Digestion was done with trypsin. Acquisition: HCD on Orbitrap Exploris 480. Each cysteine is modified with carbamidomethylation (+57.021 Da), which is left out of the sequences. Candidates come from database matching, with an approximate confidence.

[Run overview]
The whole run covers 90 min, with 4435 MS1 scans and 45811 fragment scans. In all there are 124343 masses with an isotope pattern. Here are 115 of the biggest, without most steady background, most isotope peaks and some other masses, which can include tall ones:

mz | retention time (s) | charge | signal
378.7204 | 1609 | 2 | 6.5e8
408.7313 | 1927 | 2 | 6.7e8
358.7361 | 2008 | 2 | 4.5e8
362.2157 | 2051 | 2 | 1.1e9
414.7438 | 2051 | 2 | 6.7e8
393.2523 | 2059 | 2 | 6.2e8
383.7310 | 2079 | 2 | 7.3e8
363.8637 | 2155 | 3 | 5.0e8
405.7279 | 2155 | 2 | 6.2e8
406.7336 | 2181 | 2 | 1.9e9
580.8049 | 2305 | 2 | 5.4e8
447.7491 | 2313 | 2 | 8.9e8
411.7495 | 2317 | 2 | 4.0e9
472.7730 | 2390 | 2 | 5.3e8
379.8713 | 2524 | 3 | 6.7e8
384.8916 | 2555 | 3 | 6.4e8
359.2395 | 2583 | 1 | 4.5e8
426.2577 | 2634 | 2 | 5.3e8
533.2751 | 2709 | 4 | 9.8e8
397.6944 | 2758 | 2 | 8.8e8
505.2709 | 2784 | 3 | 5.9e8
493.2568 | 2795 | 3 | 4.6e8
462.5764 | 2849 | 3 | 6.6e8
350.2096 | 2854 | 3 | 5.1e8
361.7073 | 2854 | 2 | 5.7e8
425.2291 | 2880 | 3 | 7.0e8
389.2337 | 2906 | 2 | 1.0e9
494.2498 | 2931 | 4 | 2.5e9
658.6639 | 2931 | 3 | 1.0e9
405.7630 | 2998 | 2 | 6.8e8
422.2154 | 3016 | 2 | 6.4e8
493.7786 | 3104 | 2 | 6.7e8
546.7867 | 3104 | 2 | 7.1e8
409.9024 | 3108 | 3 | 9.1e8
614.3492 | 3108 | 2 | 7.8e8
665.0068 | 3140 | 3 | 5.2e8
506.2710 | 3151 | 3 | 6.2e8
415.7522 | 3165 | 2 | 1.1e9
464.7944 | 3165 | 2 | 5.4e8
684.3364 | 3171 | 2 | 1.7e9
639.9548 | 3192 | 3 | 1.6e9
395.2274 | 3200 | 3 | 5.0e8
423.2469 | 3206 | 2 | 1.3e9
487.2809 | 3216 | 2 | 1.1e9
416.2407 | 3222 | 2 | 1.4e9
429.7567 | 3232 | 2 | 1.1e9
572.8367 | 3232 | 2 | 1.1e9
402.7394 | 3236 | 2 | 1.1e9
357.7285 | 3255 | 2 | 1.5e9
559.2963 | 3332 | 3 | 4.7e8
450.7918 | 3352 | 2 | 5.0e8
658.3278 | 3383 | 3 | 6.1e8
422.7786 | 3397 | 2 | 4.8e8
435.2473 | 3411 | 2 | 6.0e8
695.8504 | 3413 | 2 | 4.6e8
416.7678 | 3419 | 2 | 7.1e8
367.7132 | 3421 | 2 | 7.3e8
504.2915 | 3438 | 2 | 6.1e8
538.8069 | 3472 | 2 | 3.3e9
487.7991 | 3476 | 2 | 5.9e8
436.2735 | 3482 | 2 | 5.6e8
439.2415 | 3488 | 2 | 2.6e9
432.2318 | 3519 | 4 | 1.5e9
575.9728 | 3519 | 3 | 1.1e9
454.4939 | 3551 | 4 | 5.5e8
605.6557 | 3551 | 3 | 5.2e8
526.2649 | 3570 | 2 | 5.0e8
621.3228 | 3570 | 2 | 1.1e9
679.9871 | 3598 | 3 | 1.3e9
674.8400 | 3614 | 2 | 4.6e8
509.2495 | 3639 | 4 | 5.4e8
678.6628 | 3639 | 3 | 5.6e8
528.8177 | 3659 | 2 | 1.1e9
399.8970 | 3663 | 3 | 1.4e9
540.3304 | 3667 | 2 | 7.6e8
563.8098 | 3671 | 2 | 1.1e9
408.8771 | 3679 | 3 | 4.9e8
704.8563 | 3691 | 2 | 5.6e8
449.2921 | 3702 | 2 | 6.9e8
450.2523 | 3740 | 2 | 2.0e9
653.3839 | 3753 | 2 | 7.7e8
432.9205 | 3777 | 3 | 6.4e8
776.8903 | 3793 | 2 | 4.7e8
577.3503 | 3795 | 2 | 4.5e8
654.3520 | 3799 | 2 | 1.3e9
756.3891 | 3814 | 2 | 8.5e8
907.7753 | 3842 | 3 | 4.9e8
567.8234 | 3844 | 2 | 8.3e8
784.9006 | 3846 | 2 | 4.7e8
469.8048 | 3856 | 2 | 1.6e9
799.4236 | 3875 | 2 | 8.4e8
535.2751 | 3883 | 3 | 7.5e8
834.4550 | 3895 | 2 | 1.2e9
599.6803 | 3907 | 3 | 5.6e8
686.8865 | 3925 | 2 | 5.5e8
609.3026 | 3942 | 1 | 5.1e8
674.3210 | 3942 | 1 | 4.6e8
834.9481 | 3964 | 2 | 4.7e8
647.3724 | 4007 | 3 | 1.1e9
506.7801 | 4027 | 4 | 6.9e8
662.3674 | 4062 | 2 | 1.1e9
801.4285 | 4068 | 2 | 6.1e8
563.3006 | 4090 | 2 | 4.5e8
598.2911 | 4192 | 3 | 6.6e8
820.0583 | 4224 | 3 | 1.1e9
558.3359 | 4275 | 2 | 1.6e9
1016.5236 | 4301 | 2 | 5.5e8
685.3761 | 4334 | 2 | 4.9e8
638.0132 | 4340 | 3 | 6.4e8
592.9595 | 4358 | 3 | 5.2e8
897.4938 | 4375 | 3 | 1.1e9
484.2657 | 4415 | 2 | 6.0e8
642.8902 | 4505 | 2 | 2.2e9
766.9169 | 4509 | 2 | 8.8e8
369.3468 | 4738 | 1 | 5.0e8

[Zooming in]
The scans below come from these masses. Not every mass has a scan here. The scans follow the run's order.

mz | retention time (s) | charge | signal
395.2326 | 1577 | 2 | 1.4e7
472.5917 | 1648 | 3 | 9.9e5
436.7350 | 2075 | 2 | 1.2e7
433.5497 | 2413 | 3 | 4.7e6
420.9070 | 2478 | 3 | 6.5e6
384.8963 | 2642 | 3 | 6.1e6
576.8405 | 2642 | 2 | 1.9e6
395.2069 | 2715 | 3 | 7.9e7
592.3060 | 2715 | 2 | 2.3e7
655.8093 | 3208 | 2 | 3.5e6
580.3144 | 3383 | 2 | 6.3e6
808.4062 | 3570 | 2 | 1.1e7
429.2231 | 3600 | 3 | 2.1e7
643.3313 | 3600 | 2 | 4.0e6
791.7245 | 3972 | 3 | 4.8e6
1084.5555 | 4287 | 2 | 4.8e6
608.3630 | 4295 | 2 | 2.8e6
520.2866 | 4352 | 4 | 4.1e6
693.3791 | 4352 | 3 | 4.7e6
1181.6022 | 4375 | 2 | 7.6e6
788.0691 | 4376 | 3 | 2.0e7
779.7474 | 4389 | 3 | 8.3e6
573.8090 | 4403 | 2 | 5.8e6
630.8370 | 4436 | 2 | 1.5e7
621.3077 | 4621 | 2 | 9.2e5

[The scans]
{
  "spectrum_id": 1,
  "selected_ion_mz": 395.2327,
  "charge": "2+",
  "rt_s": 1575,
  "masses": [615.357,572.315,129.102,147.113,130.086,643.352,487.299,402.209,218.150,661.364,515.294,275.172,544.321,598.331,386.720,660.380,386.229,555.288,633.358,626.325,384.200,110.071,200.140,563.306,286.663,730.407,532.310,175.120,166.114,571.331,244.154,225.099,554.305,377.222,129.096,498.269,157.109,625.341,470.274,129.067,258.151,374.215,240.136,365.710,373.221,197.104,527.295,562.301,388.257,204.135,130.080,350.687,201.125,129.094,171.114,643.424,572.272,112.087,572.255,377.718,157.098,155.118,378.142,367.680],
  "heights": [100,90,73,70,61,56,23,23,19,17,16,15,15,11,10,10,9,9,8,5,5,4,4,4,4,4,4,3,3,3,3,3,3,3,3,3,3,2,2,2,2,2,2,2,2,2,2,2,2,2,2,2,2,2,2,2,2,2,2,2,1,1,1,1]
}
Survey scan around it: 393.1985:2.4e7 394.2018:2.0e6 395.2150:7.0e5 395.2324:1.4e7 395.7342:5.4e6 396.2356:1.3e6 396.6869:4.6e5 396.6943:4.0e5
Ion assignments: y1 +K 147.113, y2 +A 218.150, y3 +G 275.172, y4 +L 388.257, y6 +GS 532.310, y7 +T 633.358, b4 402.209, b5 +L 515.294, b6 +G 572.315, b6++ 286.663, b7 +A 643.352, y1-H2O 129.102, y1-NH3 130.086, y2-H2O 200.140, y2-NH3 201.125, b4-H2O 384.200, b5-NH3 498.269, b6-H2O 554.305, b6-NH3 555.288, b7-H2O 625.341, b7-NH3 626.325, a4 374.215, a5 487.299, a6 544.321, a7 615.357, precursor-H2O++ 386.229, precursor-NH3++ 386.720, int GA 129.067, int LG 171.114, immonium R-NH3 112.087
Interpretation: RTGSLGAK - very strong, 99%

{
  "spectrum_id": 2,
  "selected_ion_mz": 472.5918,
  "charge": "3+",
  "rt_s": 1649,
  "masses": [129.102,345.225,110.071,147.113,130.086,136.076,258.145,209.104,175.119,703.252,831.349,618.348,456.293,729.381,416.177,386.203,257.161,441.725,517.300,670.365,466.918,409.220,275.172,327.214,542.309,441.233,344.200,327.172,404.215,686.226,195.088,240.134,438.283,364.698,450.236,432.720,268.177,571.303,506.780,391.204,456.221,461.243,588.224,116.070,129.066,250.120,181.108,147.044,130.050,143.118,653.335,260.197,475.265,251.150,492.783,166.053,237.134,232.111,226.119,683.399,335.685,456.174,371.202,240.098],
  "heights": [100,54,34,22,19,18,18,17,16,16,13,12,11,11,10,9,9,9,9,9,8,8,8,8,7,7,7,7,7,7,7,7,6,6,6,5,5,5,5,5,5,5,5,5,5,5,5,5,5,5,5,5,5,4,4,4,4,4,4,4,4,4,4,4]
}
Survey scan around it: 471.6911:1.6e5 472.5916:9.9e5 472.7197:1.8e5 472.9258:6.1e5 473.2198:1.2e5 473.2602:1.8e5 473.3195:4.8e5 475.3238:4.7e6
Ion assignments: y1 +K 147.113, y2 +Q 275.172, y3 +E 404.215, y4 +L 517.300, y5 +T 618.348, b4 542.309, b5 +Q 670.365, b5++ 335.685, b7++ +QT 450.236, b8++ +L 506.780, b9++ +E 571.303, y1-H2O 129.102, y1-NH3 130.086, y2-H2O 257.161, y2-NH3 258.145, y3-H2O 386.203, y6-NH3 729.381, y6-H2O++ 364.698, b2-NH3 268.177, b5-NH3 653.335, b5-NH3++ 327.172, b6-NH3++ 391.204, b7-H2O++ 441.233, b7-NH3++ 441.725, precursor-NH3+++ 466.918
Interpretation: KRQEQQTLEQK - very strong, 99%

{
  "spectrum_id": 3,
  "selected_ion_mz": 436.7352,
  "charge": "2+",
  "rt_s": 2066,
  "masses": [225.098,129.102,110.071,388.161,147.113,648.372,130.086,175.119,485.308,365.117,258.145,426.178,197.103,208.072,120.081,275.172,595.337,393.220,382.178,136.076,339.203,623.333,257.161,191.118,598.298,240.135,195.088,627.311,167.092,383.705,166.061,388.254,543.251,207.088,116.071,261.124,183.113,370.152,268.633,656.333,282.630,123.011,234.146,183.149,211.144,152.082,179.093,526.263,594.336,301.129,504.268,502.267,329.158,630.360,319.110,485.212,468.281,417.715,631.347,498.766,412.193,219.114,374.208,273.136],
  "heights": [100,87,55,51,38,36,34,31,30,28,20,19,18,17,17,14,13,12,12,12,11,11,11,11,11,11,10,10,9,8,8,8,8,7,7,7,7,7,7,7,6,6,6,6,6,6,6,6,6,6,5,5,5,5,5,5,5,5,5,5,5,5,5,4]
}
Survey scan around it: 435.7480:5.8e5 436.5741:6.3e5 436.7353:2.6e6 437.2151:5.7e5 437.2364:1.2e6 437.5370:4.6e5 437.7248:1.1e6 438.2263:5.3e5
Ion assignments: y1 +K 147.113, y2 +Q 275.172, y3 +L 388.254, y4 +P 485.308, y5 +Y 648.372, y6++ +H 393.220, b2 +SH 225.098, b3 +Y 388.161, b4 +P 485.212, b5 +L 598.298, y1-H2O 129.102, y1-NH3 130.086, y2-H2O 257.161, y2-NH3 258.145, y4-NH3 468.281, y5-NH3 631.347, b2-H2O 207.088, b3-H2O 370.152, a2 197.103, int PL-CO 183.149, int PL 211.144, int YP 261.124, int HY-CO 273.136, int HY 301.129, int PLQ 339.203, int YPL 374.208, int YPLQ 502.267, immonium H 110.071, immonium Y 136.076
Interpretation: SHYPLQK - very strong, 99%

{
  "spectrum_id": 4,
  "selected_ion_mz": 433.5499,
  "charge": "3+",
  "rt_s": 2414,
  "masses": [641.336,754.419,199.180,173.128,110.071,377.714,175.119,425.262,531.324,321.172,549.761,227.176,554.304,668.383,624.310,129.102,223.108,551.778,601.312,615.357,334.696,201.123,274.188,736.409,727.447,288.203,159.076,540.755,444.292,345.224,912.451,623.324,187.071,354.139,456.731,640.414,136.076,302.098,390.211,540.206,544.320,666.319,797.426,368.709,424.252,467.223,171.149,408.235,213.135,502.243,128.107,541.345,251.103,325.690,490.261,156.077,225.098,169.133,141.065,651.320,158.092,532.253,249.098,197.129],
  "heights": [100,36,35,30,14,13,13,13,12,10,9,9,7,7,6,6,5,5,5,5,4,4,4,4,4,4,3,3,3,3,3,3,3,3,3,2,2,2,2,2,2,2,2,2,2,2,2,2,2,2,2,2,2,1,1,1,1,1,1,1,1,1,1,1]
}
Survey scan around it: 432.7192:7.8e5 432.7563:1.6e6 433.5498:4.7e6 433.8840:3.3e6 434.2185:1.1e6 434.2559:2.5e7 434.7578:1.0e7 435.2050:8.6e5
Ion assignments: y1 +R 175.119, y2 +I 288.203, y3 +G 345.224, y4 +V 444.292, y5 +S 531.324, y6 +H 668.383, y6++ 334.696, y7 +E 797.426, y8 +D 912.451, y8++ 456.731, y10++ +GE 549.761, b2 +TV 201.123, y1-NH3 158.092, y6-H2O++ 325.690, y7-H2O++ 390.211, y10-H2O++ 540.755, a2 173.128, int GED 302.098, int EHS 354.139, immonium H 110.071
Interpretation: TVGEDEHSVGIR - very strong, 99%

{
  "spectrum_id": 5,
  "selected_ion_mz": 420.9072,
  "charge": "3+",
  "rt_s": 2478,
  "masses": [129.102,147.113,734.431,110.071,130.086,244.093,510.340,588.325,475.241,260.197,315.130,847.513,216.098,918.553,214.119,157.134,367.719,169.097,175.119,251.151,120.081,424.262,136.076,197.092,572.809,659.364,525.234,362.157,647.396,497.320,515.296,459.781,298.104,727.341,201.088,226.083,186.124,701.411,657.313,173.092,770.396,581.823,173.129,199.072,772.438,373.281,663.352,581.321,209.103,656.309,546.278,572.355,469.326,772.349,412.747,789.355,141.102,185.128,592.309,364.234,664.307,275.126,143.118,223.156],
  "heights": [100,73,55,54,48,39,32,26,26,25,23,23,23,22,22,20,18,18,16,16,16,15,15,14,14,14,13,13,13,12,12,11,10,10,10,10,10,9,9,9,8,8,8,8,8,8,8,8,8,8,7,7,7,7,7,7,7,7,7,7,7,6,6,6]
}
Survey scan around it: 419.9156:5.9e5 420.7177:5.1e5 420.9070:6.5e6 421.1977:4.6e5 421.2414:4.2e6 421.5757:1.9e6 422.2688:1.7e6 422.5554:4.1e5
Ion assignments: y1 +K 147.113, y2 +I 260.197, y3 +L 373.281, y4 +H 510.340, y5 +H 647.396, y6 +S 734.431, y6++ 367.719, y7 +I 847.513, y7++ 424.262, y8 +A 918.553, y8++ 459.781, y10++ +NE 581.321, b2 +VN 214.119, y1-H2O 129.102, y1-NH3 130.086, y9-H2O++ 515.296, y10-NH3++ 572.809, b2-NH3 197.092, a2 186.124, int AI-CO 157.134, int EA-CO 173.092, int AI 185.128, int EA 201.088, int NE-CO 216.098, int HL-CO 223.156, int NE-H2O 226.083, int NE 244.093, int HL 251.151, int HH 275.126, int NEA 315.130, int SHH 362.157, int HLI 364.234, int ISHH 475.241, immonium H 110.071, y10++ isotope 581.823
Interpretation: VNEAISHHLIK - very strong, 99%

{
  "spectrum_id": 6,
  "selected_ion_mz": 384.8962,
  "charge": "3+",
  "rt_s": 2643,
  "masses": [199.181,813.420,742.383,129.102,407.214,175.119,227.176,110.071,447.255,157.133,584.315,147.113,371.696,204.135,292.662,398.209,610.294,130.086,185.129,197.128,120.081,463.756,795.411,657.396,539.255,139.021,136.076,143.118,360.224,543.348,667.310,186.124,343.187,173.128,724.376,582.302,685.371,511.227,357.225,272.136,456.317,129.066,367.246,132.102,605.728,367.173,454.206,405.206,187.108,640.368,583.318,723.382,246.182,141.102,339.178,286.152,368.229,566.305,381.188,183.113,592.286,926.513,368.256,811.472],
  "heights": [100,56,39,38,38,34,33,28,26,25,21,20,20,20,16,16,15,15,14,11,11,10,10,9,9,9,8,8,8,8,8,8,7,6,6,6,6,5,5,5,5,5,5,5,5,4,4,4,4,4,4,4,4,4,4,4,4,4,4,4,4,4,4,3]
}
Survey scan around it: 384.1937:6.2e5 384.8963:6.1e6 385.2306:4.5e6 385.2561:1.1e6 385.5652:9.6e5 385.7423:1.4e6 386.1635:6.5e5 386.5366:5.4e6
Ion assignments: y1 +K 147.113, y2 +G 204.135, y4 +GV 360.224, y5 +S 447.255, y6 +H 584.315, y6++ 292.662, y7++ +T 343.187, y8 +G 742.383, y8++ 371.696, y9 +A 813.420, y9++ 407.214, y10 +I 926.513, y10++ 463.756, b2 +IL 227.176, y1-H2O 129.102, y1-NH3 130.086, y2-H2O 186.124, y2-NH3 187.108, y6-H2O 566.305, y8-H2O 724.376, y9-H2O 795.411, y9-H2O++ 398.209, a2 199.181, int AG 129.066, int IA-CO 157.133, int IA 185.129, int AGTH 367.173, int HSGV 381.188, immonium H 110.071
Interpretation: ILIAGTHSGVGK - very strong, 99%

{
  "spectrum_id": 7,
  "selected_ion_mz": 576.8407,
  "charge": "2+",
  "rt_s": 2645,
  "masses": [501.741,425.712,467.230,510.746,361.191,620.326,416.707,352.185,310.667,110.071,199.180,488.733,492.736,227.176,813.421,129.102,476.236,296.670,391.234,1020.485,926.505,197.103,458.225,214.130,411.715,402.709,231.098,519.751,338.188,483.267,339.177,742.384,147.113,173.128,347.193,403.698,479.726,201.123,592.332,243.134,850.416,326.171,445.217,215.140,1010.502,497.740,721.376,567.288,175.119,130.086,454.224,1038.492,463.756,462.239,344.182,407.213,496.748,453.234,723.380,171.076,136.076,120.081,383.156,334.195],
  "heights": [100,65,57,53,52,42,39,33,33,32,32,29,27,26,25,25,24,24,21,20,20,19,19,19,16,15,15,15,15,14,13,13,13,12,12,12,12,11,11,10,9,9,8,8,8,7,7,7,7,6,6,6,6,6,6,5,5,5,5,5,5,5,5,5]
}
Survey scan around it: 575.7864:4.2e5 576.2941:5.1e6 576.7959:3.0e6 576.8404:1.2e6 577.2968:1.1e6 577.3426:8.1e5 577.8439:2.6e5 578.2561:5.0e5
The same neutral mass as scan 6, in a different charge state and at about the same time. The peaks in common include scan 6's b2, y1, y8, y9, y9++, y10 and y10++.
Ion assignments: y1 +K 147.113, y8 742.384, y9 +A 813.421, y9++ 407.213, y10 +I 926.505, y10++ 463.756, b2 +IL 227.176, y1-H2O 129.102, y1-NH3 130.086, y6-NH3 567.288, a2 199.180, immonium H 110.071
Interpretation: ILIAGTHSGVGK - strong, 90%

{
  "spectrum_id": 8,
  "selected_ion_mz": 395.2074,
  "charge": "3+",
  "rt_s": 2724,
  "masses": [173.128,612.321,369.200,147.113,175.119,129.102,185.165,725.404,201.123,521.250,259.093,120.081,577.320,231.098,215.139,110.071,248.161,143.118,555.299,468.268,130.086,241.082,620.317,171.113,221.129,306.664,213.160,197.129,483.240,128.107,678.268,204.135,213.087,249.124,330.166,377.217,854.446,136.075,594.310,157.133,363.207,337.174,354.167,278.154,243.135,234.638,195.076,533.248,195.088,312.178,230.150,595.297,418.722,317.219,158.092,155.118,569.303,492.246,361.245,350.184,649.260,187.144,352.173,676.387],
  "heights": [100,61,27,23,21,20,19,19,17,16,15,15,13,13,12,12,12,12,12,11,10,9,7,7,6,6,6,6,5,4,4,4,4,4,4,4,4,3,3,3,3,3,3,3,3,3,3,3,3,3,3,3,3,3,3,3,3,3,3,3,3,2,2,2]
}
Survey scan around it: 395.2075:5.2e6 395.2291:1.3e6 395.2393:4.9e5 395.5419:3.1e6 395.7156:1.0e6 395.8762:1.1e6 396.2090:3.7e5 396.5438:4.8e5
Ion assignments: y1 +R 175.119, y2 +H 312.178, y3 +G 369.200, y4 +V 468.268, y4++ 234.638, y5 +S 555.299, y5++ 278.154, y6 +G 612.321, y6++ 306.664, y7 +I 725.404, y7++ 363.207, y8 +E 854.446, y9++ +E 492.246, b2 +SL 201.123, b3 +E 330.166, y1-NH3 158.092, y3-NH3 352.173, y6-H2O 594.310, y6-NH3 595.297, y8-H2O++ 418.722, y9-H2O++ 483.240, a2 173.128, int IG-CO 143.118, int IG 171.113, int GH 195.088, int LE-CO 215.139, int EE-CO 231.098, int EE-H2O 241.082, int LE 243.135, int EE 259.093, immonium H 110.071
Interpretation: SLEEIGSVGHR - very strong, 99%

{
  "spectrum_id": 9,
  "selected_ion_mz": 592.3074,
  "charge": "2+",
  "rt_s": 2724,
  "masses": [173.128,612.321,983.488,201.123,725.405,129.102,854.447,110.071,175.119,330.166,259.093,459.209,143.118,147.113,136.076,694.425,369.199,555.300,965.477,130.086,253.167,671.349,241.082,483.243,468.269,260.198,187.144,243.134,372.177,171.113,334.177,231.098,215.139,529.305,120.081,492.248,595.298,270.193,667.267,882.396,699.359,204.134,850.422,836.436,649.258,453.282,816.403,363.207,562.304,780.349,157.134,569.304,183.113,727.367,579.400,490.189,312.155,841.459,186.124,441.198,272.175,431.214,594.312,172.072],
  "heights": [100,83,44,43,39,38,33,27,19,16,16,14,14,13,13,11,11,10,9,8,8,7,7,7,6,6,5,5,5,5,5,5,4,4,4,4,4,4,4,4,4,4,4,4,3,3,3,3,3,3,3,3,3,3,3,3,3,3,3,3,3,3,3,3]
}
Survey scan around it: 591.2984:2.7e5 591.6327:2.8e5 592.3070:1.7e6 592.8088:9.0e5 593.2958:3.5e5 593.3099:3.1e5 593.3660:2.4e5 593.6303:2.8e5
Same neutral mass as scan 8, at another charge and at about the same time. Shared peaks include scan 8's y3, y4, y5, y6, y7, y7++, y8 and y9++.
Ion assignments: y1 +R 175.119, y3 +GH 369.199, y4 +V 468.269, y5 +S 555.300, y6 +G 612.321, y7 +I 725.405, y7++ 363.207, y8 +E 854.447, y9 +E 983.488, y9++ 492.248, b2 +SL 201.123, b3 +E 330.166, b4 +E 459.209, y6-H2O 594.312, y6-NH3 595.298, y8-H2O 836.436, y9-H2O 965.477, y9-H2O++ 483.243, b2-H2O 183.113, b3-H2O 312.155, b4-H2O 441.198, a2 173.128, a4 431.214, int IG-CO 143.118, int IG 171.113, int LE-CO 215.139, int EE-CO 231.098, int EE-H2O 241.082, int LE 243.134, int EE 259.093, int LEE 372.177, immonium H 110.071
Interpretation: SLEEIGSVGHR - very strong, 99%

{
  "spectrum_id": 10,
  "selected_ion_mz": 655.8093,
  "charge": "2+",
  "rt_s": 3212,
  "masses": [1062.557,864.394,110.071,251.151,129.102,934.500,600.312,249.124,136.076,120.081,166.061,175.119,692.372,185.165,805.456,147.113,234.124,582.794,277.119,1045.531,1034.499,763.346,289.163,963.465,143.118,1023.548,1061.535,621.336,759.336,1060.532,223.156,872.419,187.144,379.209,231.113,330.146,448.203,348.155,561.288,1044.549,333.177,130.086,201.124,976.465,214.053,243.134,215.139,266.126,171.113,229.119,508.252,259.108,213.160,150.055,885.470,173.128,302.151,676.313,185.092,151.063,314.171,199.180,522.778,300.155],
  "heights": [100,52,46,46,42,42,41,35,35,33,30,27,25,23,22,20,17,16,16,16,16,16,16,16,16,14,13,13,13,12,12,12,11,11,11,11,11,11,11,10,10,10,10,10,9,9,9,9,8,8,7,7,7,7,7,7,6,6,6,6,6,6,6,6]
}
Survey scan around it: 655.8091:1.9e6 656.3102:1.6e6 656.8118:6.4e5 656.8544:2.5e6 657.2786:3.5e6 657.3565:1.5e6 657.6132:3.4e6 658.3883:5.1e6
Ion assignments: y1 +K 147.113, y3 +AD 333.177, y4 +D 448.203, y5 +I 561.288, y6 +D 676.313, y7 +S 763.346, y8 +T 864.394, y9 +V 963.465, y10 +A 1034.499, b2 +EF 277.119, b3 +A 348.155, y1-H2O 129.102, y1-NH3 130.086, b2-H2O 259.108, b3-H2O 330.146, a2 249.124, int IDA 300.155, immonium F 120.081
Interpretation: EFAVTSDIDADK - very strong, 99%

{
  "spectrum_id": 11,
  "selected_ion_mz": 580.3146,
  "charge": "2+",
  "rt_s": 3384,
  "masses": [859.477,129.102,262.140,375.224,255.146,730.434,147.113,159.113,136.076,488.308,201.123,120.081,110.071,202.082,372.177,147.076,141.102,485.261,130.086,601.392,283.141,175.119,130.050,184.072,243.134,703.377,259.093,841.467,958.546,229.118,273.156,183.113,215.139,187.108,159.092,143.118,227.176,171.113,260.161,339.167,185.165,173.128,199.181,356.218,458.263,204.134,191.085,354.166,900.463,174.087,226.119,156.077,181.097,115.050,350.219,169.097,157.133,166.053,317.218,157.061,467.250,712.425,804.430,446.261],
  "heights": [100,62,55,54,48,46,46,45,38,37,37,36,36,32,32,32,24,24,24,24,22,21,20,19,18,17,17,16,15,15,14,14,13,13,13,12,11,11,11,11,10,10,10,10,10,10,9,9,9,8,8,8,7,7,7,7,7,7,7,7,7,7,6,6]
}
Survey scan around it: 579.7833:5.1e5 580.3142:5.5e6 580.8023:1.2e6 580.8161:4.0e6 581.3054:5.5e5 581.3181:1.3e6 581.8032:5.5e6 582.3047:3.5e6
Ion assignments: y1 +K 147.113, y2 +D 262.140, y3 +I 375.224, y4 +I 488.308, y5 +I 601.392, y6 +E 730.434, y7 +E 859.477, y8 +V 958.546, b2 +GG 115.050, b3 +S 202.082, y1-H2O 129.102, y1-NH3 130.086, y6-H2O 712.425, y7-H2O 841.467, b3-H2O 184.072, b4-H2O 283.141, a3 174.087, int EEI-H2O 354.166, int EII 356.218, int EEI 372.177, int EEII 485.261
Interpretation: GGSVEEIIIDK - very strong, 99%

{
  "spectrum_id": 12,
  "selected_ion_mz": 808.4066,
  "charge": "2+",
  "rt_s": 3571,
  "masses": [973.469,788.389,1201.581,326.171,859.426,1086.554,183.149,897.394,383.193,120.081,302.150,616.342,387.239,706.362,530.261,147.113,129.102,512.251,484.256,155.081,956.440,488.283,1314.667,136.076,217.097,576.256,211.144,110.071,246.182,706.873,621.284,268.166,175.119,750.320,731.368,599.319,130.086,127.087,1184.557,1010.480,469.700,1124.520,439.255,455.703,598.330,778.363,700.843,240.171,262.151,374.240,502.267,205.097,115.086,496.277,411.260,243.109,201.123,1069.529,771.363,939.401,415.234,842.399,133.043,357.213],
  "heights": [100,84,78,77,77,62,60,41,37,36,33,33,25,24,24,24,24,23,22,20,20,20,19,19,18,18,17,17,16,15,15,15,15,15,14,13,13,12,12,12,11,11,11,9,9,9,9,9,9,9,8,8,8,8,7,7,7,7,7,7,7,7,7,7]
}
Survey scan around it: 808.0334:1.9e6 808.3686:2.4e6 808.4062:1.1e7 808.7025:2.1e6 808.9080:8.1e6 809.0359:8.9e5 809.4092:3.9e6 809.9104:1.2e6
Ion assignments: y1 +K 147.113, y2 +V 246.182, y3 +Q 374.240, y4 +N 488.283, y5 +Q 616.342, y6 +D 731.368, y7 +G 788.389, y8 +A 859.426, y9 +N 973.469, y10 +L 1086.554, y11 +D 1201.581, y12 +L 1314.667, y13++ +P 706.362, b2 +FG 205.097, b3 +P 302.150, b4 +L 415.234, b5 +D 530.261, y1-H2O 129.102, y1-NH3 130.086, y3-NH3 357.213, y5-NH3 599.319, y7-NH3 771.363, y8-NH3 842.399, y9-NH3 956.440, y10-NH3 1069.529, y11-NH3 1184.557, b5-H2O 512.251, a4 387.239, a5 502.267, int GP-CO 127.087, int GP 155.081, int PL-CO 183.149, int PL 211.144, int QN 243.109, int GPL 268.166, int PLD 326.171, int GPLD 383.193, int PLDL 439.255, immonium F 120.081
Interpretation: FGPLDLNAGDQNQVK - very strong, 99%
Looks chimeric with: VAEHFGHCVNFNIFETEESR, charge 3, m/z 808.03; its peaks: y1 175.119, y2 262.151, y5 621.284, b7 778.363, y7 897.394, y8 1010.480, y9 1124.520

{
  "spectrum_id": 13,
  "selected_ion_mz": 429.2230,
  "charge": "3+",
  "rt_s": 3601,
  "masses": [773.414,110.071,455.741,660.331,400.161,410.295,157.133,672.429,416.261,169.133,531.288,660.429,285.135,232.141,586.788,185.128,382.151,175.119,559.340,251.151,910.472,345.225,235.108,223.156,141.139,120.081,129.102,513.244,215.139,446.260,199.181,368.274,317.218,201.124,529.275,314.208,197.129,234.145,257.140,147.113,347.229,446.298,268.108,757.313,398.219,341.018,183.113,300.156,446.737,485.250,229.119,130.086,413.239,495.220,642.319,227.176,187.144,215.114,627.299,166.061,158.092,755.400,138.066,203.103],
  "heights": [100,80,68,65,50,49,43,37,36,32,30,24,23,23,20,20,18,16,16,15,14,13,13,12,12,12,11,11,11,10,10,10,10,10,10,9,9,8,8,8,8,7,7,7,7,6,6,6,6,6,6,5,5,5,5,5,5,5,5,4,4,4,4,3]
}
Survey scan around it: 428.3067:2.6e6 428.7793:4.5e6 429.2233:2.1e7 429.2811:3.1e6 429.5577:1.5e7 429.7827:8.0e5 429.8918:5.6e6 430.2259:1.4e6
Ion assignments: y1 +R 175.119, y2 +G 232.141, y3 +I 345.225, y4 +A 416.261, y5 +D 531.288, y6 +E 660.331, y7 +L 773.414, y8 +H 910.472, y8++ 455.741, y9++ +F 529.275, y10++ +D 586.788, b2 +ID 229.119, b4 +FH 513.244, y1-NH3 158.092, y2-NH3 215.114, y5-H2O++ 257.140, y6-H2O 642.319, y7-H2O 755.400, y8-H2O++ 446.737, a2 201.124, a4 485.250, int AI-CO 157.133, int AI 185.128, int HL-CO 223.156, int HL 251.151, int FH 285.135, int DAI 300.156, int FHL 398.219, int DFH 400.161, int HLED 495.220, immonium H 110.071, immonium F 120.081
Interpretation: IDFHLEDAIGR - very strong, 99%

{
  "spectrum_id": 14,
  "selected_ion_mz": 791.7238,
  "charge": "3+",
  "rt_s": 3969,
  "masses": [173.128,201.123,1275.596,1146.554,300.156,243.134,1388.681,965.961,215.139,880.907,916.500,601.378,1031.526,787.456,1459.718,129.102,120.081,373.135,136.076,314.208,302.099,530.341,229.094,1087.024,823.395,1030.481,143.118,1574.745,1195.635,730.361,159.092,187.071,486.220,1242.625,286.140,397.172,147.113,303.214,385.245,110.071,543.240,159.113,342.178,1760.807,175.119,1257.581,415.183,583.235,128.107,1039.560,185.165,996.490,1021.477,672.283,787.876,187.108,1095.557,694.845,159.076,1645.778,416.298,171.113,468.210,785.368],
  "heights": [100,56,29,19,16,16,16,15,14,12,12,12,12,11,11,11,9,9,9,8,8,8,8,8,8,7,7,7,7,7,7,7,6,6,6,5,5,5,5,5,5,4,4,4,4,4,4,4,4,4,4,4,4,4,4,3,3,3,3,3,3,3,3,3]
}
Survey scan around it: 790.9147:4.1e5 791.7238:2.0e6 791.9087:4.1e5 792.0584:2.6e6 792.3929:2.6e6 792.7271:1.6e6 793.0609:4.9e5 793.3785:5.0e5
Ion assignments: y1 +K 147.113, y2 +R 303.214, y3 +L 416.298, y4 +N 530.341, y5 +A 601.378, y6 +W 787.456, y7 +E 916.500, y8 +D 1031.526, y9 +D 1146.554, y10 +E 1275.596, y11 +L 1388.681, y11++ 694.845, y12 +A 1459.718, y12++ 730.361, y13 +D 1574.745, y13++ 787.876, y14 +A 1645.778, y14++ 823.395, y15 +D 1760.807, y15++ 880.907, y17++ +GI 965.961, y18++ +E 1030.481, y19++ +L 1087.024, b2 +TV 201.123, b3 +L 314.208, y1-H2O 129.102, y10-H2O 1257.581, y18-H2O++ 1021.477, a2 173.128, int GI-CO 143.118, int EG-CO 159.076, int GI 171.113, int EG 187.071, int LE-CO 215.139, int LE 243.134, int GID 286.140, int LEG 300.156, int DAD 302.099, int DADA 373.135, int EGID 415.183, immonium W 159.092
Interpretation: TVLEGIDADALEDDEWANLRK - very strong, 99%
Looks chimeric with: NNIFVISDEIYEK, charge 2, m/z 792.40; its peaks: b2 229.094, b3 342.178, y8 996.490, y9 1095.557, y10 1242.625

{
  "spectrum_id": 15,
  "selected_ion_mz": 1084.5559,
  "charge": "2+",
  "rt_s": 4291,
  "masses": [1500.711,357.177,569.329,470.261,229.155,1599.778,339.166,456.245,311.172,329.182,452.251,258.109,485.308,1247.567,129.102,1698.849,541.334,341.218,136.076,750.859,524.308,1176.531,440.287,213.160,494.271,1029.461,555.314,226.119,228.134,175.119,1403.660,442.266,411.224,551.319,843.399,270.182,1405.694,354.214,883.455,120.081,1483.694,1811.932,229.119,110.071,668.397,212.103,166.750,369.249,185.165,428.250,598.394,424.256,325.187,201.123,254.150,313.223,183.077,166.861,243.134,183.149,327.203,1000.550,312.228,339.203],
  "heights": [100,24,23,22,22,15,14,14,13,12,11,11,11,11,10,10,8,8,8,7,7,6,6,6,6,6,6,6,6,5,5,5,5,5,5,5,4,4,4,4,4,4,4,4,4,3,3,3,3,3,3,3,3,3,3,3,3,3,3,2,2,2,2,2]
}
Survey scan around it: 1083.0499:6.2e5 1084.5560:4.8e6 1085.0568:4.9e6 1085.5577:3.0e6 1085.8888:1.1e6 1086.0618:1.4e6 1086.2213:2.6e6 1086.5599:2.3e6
Ion assignments: y1 +R 175.119, y4 +GYV 494.271, y7 +YGE 843.399, y9 +GE 1029.461, y10 +F 1176.531, y11 +A 1247.567, y13 +GV 1403.660, y14 +P 1500.711, y14++ 750.859, y15 +V 1599.778, y16 +V 1698.849, y17 +I 1811.932, b3 +EAG 258.109, b4 +V 357.177, b5 +I 470.261, b6 +V 569.329, b7 +V 668.397, y14-NH3 1483.694, b2-H2O 183.077, b4-H2O 339.166, b5-H2O 452.251, b6-H2O 551.319, a4 329.182, a5 442.266, a6 541.334, int VI-CO 185.165, int VI 213.160, int AGV 228.134, int VPG 254.150, int GVI 270.182, int VIV 312.228, int PGVA 325.187, int AGVI 341.218, int GVIV 369.249, immonium F 120.081, immonium Y 136.076
Interpretation: EAGVIVVPGVAFGEYGEGYVR - very strong, 99%

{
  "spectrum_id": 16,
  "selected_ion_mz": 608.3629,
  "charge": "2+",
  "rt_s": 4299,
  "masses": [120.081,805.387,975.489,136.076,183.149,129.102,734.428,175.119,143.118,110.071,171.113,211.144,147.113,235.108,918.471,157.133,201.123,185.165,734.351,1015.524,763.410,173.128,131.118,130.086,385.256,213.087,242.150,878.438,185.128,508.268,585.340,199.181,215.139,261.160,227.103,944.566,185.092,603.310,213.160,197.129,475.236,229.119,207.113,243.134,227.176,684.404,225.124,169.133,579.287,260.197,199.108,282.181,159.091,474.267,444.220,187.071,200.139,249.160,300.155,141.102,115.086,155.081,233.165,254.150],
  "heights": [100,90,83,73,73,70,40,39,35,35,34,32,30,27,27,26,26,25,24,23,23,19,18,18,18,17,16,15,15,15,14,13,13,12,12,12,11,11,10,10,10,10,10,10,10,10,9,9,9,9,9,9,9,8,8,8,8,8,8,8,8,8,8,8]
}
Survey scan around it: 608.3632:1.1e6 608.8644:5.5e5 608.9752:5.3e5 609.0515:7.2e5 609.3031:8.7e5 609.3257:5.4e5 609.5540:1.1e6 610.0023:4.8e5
Ion assignments: y1 +K 147.113, y2 +L 260.197, y6 734.428, y8 +PI 944.566, b2 +VA 171.113, y1-H2O 129.102, y1-NH3 130.086, b3-H2O 254.150, a2 143.118, int PMFV 475.236, immonium F 120.081
Interpretation: VATPIPMFVLK - very strong, 99%

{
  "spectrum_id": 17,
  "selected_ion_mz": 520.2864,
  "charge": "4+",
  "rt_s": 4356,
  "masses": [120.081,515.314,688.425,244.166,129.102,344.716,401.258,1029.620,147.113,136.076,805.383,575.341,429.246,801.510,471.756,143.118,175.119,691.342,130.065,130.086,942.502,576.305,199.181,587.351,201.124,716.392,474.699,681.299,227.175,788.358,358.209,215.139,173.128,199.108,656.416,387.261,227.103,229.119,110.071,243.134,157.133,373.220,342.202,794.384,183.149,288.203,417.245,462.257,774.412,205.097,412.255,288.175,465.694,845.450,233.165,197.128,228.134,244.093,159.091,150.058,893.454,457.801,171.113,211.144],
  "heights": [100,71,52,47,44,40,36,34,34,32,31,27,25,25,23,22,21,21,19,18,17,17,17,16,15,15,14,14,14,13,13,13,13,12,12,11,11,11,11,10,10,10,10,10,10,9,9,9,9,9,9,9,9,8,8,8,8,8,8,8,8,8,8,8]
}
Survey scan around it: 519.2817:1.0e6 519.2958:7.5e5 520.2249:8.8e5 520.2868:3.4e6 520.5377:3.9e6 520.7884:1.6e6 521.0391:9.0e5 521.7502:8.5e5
Ion assignments: y1 +K 147.113, y2 +P 244.166, y3 +N 358.209, y4 +A 429.246, y6 +DF 691.342, y7 +N 805.383, b4 462.257, b5 +I 575.341, b5++ 288.175, b6 +L 688.425, b6++ 344.716, b7 +I 801.510, b7++ 401.258, b8++ +I 457.801, b9 +D 1029.620, b9++ 515.314, y1-H2O 129.102, y1-NH3 130.086, y7-NH3 788.358, int IL-CO 199.181, int ID-CO 201.124, int IL 227.175, int LN 228.134, int ID 229.119, int IID 342.202, immonium H 110.071, immonium F 120.081
Interpretation: PRHAILIIDMLNDFANPK - very strong, 99%

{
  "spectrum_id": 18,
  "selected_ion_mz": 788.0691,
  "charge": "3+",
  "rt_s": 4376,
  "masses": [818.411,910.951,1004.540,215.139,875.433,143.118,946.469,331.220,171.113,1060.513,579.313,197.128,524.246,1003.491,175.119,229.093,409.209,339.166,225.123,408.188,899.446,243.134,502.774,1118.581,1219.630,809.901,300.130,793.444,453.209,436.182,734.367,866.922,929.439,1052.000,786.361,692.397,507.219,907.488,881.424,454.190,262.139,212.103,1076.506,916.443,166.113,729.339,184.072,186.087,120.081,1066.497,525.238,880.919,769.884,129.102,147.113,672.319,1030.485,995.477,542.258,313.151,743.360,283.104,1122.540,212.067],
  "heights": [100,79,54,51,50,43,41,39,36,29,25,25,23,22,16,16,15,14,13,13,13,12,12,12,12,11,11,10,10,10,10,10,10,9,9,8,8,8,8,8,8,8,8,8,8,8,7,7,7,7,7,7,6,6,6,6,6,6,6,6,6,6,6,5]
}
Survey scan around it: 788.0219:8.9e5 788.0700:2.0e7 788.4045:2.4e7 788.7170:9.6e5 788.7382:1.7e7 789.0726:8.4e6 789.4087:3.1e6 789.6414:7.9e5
Ion assignments: y1 +K 147.113, y2 +D 262.139, y3 +F 409.209, y5 +GI 579.313, y6 +L 692.397, y7 +T 793.444, y8 +N 907.488, y9 +P 1004.540, y9++ 502.774, y10 +N 1118.581, y11 +T 1219.630, b2 +AV 171.113, b8 729.339, b9 +G 786.361, b10 +L 899.446, b11 +M 1030.485, y1-H2O 129.102, a2 143.118, int TNP 313.151, immonium F 120.081
Interpretation: AVVGDDTAGLMLTNPNTLGIFDK - very strong, 99%

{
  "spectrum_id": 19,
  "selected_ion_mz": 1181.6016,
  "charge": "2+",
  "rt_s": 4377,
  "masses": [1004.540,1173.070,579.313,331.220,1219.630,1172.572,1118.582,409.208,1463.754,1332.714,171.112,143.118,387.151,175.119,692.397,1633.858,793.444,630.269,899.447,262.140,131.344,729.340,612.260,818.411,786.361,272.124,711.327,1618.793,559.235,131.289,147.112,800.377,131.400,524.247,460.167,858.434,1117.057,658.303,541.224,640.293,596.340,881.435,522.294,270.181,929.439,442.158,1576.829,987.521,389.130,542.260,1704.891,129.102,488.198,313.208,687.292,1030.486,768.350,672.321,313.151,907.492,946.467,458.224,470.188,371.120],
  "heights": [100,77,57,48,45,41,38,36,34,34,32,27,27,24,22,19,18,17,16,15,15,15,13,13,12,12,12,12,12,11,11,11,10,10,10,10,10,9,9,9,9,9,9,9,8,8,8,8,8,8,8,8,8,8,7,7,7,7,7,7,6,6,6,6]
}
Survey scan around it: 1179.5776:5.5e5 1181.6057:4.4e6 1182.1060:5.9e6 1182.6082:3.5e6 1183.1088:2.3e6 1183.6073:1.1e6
Same neutral mass as scan 18, at another charge and at about the same time. The peaks in common include scan 18's y3, y5, y6, y7, y8, y9, y10 and y11.
Ion assignments: y1 +K 147.112, y2 +D 262.140, y3 +F 409.208, y4 +I 522.294, y5 +G 579.313, y6 +L 692.397, y7 +T 793.444, y8 +N 907.492, y9 +P 1004.540, y10 +N 1118.582, y11 +T 1219.630, y12 +L 1332.714, y13 +M 1463.754, y14 +L 1576.829, y15 +G 1633.858, y16 +A 1704.891, b2 +AV 171.112, b3 +V 270.181, b7 658.303, b8 +A 729.340, b9 +G 786.361, b10 +L 899.447, b11 +M 1030.486, y1-H2O 129.102, y9-NH3 987.521, b7-H2O 640.293, b8-H2O 711.327, b9-H2O 768.350, b10-H2O 881.435, a2 143.118, int VGD 272.124, int TNP 313.151, int VGDD 387.151, int GDDT 389.130, int PNTLGI 596.340
Interpretation: AVVGDDTAGLMLTNPNTLGIFDK - very strong, 99%

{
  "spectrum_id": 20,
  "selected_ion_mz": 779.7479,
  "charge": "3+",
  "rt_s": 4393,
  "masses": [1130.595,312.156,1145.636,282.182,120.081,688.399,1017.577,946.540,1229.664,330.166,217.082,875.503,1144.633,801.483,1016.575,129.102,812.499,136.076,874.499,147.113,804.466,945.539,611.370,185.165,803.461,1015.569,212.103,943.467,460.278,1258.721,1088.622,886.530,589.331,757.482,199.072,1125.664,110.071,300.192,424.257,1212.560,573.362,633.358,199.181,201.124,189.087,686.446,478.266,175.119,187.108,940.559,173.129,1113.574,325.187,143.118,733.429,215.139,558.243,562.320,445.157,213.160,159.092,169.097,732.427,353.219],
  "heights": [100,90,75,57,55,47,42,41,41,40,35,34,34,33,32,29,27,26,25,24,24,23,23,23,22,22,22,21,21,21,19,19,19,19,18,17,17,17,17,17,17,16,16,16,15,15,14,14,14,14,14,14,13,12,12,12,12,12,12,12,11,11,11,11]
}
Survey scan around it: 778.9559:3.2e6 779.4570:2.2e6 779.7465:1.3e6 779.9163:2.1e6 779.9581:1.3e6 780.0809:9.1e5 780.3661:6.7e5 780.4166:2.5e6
Ion assignments: y1 +R 175.119, y5 589.331, y6 +V 688.399, y7 +I 801.483, y10 +PNL 1125.664, b12 1212.560, immonium H 110.071, immonium F 120.081
Interpretation: ETHVGQAFGGLDPNLIVAEITR - weak, 60%
Looks chimeric with: VSILGAAAAAVASASAVK, charge 2, m/z 778.96; its peaks: y1 147.113, b2 187.108, b3 300.192, y6 562.320, y7 633.358, y8 732.427, y9 803.461, y10 874.499, y11 945.539, y12 1016.575, y14 1144.633

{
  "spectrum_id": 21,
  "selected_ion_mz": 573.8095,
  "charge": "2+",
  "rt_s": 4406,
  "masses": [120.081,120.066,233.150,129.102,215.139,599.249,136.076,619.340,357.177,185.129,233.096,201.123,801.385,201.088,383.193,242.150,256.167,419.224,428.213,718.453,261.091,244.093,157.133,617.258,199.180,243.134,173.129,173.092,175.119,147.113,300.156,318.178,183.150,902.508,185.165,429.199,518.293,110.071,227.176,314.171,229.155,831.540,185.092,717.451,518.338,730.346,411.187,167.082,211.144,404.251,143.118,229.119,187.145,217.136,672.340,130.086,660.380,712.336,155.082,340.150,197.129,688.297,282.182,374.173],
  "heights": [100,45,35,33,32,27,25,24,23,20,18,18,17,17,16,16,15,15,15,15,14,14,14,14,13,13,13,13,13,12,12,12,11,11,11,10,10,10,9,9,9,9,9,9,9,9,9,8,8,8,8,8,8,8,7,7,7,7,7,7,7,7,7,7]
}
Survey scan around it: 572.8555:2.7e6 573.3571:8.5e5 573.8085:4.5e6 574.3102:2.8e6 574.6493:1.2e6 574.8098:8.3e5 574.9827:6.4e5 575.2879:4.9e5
Ion assignments: y1 +T 120.066, y2 +L 233.150, b2 +EM 261.091, b3 +L 374.173, b5 +QD 617.258, b6 +I 730.346, b7 +A 801.385, y2-H2O 215.139, b5-H2O 599.249, b6-H2O 712.336, a2 233.096, int DIA 300.156, int LQD 357.177, int QDIA 428.213
Interpretation: EMLQDIAILT - very strong, 99%

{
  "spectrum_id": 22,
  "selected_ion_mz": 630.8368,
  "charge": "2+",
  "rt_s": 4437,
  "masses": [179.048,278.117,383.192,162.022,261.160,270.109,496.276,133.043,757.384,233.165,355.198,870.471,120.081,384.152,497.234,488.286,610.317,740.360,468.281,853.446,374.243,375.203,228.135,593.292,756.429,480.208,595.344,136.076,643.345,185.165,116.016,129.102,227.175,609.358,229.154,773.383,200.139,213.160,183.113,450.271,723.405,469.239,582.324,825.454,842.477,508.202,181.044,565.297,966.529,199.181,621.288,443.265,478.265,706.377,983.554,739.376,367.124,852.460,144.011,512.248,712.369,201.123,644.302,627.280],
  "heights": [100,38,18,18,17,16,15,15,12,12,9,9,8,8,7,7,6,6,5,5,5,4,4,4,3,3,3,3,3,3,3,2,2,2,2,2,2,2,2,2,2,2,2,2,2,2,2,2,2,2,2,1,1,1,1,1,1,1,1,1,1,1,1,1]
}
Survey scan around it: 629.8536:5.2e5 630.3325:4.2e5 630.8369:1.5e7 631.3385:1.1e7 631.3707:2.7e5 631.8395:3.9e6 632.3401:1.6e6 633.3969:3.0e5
Ion assignments: y1 +C 179.048, y2 +V 278.117, y7 773.383, b2 +IF 261.160, b3 +I 374.243, b4 +N 488.286, b7 +PGD 757.384, b8 +I 870.471, b9 +I 983.554, b7-H2O 739.376, b7-NH3 740.360, b8-H2O 852.460, b8-NH3 853.446, b9-NH3 966.529, a2 233.165, a8 842.477, int IV-CO 185.165, int II-CO 199.181, int IN-CO 200.139, int IV 213.160, int II 227.175, int IN 228.135, int PGD 270.109, int FIN 375.203, int PGDI 383.192, int NPGD 384.152, int PGDII 496.276, int PGDIIV 595.344, immonium F 120.081, immonium C(cam) 133.043
Interpretation: IFINPGDIIVC - very strong, 99%

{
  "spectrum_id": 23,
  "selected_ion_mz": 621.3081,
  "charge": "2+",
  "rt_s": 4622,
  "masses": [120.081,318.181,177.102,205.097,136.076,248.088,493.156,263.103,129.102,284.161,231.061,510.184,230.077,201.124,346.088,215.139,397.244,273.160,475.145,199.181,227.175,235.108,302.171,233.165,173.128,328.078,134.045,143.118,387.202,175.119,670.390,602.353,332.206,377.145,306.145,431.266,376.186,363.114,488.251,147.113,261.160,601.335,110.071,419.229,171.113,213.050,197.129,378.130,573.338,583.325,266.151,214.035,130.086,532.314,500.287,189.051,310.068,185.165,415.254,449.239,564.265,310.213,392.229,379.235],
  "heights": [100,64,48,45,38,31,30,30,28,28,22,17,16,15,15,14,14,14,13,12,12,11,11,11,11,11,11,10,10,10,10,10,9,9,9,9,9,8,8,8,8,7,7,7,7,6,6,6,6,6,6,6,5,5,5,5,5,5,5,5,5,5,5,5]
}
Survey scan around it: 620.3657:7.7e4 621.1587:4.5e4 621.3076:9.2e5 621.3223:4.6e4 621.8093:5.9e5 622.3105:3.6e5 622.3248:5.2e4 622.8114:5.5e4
Ion assignments: y1 +D 134.045, y2 +N 248.088, y3 +D 363.114, y4 +F 510.184, b2 +GF 205.097, b3 +I 318.181, b4 +I 431.266, b5 +T 532.314, y2-H2O 230.077, y2-NH3 231.061, y3-NH3 346.088, y4-NH3 493.156, b6-H2O 601.335, a2 177.102, int SI-CO 173.128, int IT-H2O 197.129, int II-CO 199.181, int SI 201.124, int IT 215.139, int II 227.175, int FI-CO 233.165, int FD-CO 235.108, int FI 261.160, int FD 263.103, int ITS-H2O 284.161, int ITS 302.171, int IFD 376.186, int FDN 377.145, int IITS 415.254, int TSIF 449.239, immonium F 120.081
Interpretation: GFIITSIFDND - very strong, 99%

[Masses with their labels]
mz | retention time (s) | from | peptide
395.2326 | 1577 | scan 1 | RTGSLGAK
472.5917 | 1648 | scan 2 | KRQEQQTLEQK
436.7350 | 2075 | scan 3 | SHYPLQK
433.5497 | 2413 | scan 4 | TVGEDEHSVGIR
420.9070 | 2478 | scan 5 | VNEAISHHLIK
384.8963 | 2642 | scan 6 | ILIAGTHSGVGK
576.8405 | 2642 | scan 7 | ILIAGTHSGVGK
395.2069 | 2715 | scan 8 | SLEEIGSVGHR
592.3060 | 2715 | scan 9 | SLEEIGSVGHR
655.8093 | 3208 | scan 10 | EFAVTSDIDADK
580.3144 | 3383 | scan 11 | GGSVEEIIIDK
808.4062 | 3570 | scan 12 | FGPLDLNAGDQNQVK
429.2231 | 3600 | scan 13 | IDFHLEDAIGR
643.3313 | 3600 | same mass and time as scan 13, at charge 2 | IDFHLEDAIGR
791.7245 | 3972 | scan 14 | TVLEGIDADALEDDEWANLRK
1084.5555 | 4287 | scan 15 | EAGVIVVPGVAFGEYGEGYVR
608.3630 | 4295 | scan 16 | VATPIPMFVLK
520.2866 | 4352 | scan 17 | PRHAILIIDMLNDFANPK
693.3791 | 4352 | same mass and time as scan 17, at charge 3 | PRHAILIIDMLNDFANPK
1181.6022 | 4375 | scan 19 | AVVGDDTAGLMLTNPNTLGIFDK
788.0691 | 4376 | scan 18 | AVVGDDTAGLMLTNPNTLGIFDK
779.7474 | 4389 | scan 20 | ETHVGQAFGGLDPNLIVAEITR (uncertain)
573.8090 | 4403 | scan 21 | EMLQDIAILT
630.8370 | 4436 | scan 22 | IFINPGDIIVC
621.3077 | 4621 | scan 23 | GFIITSIFDND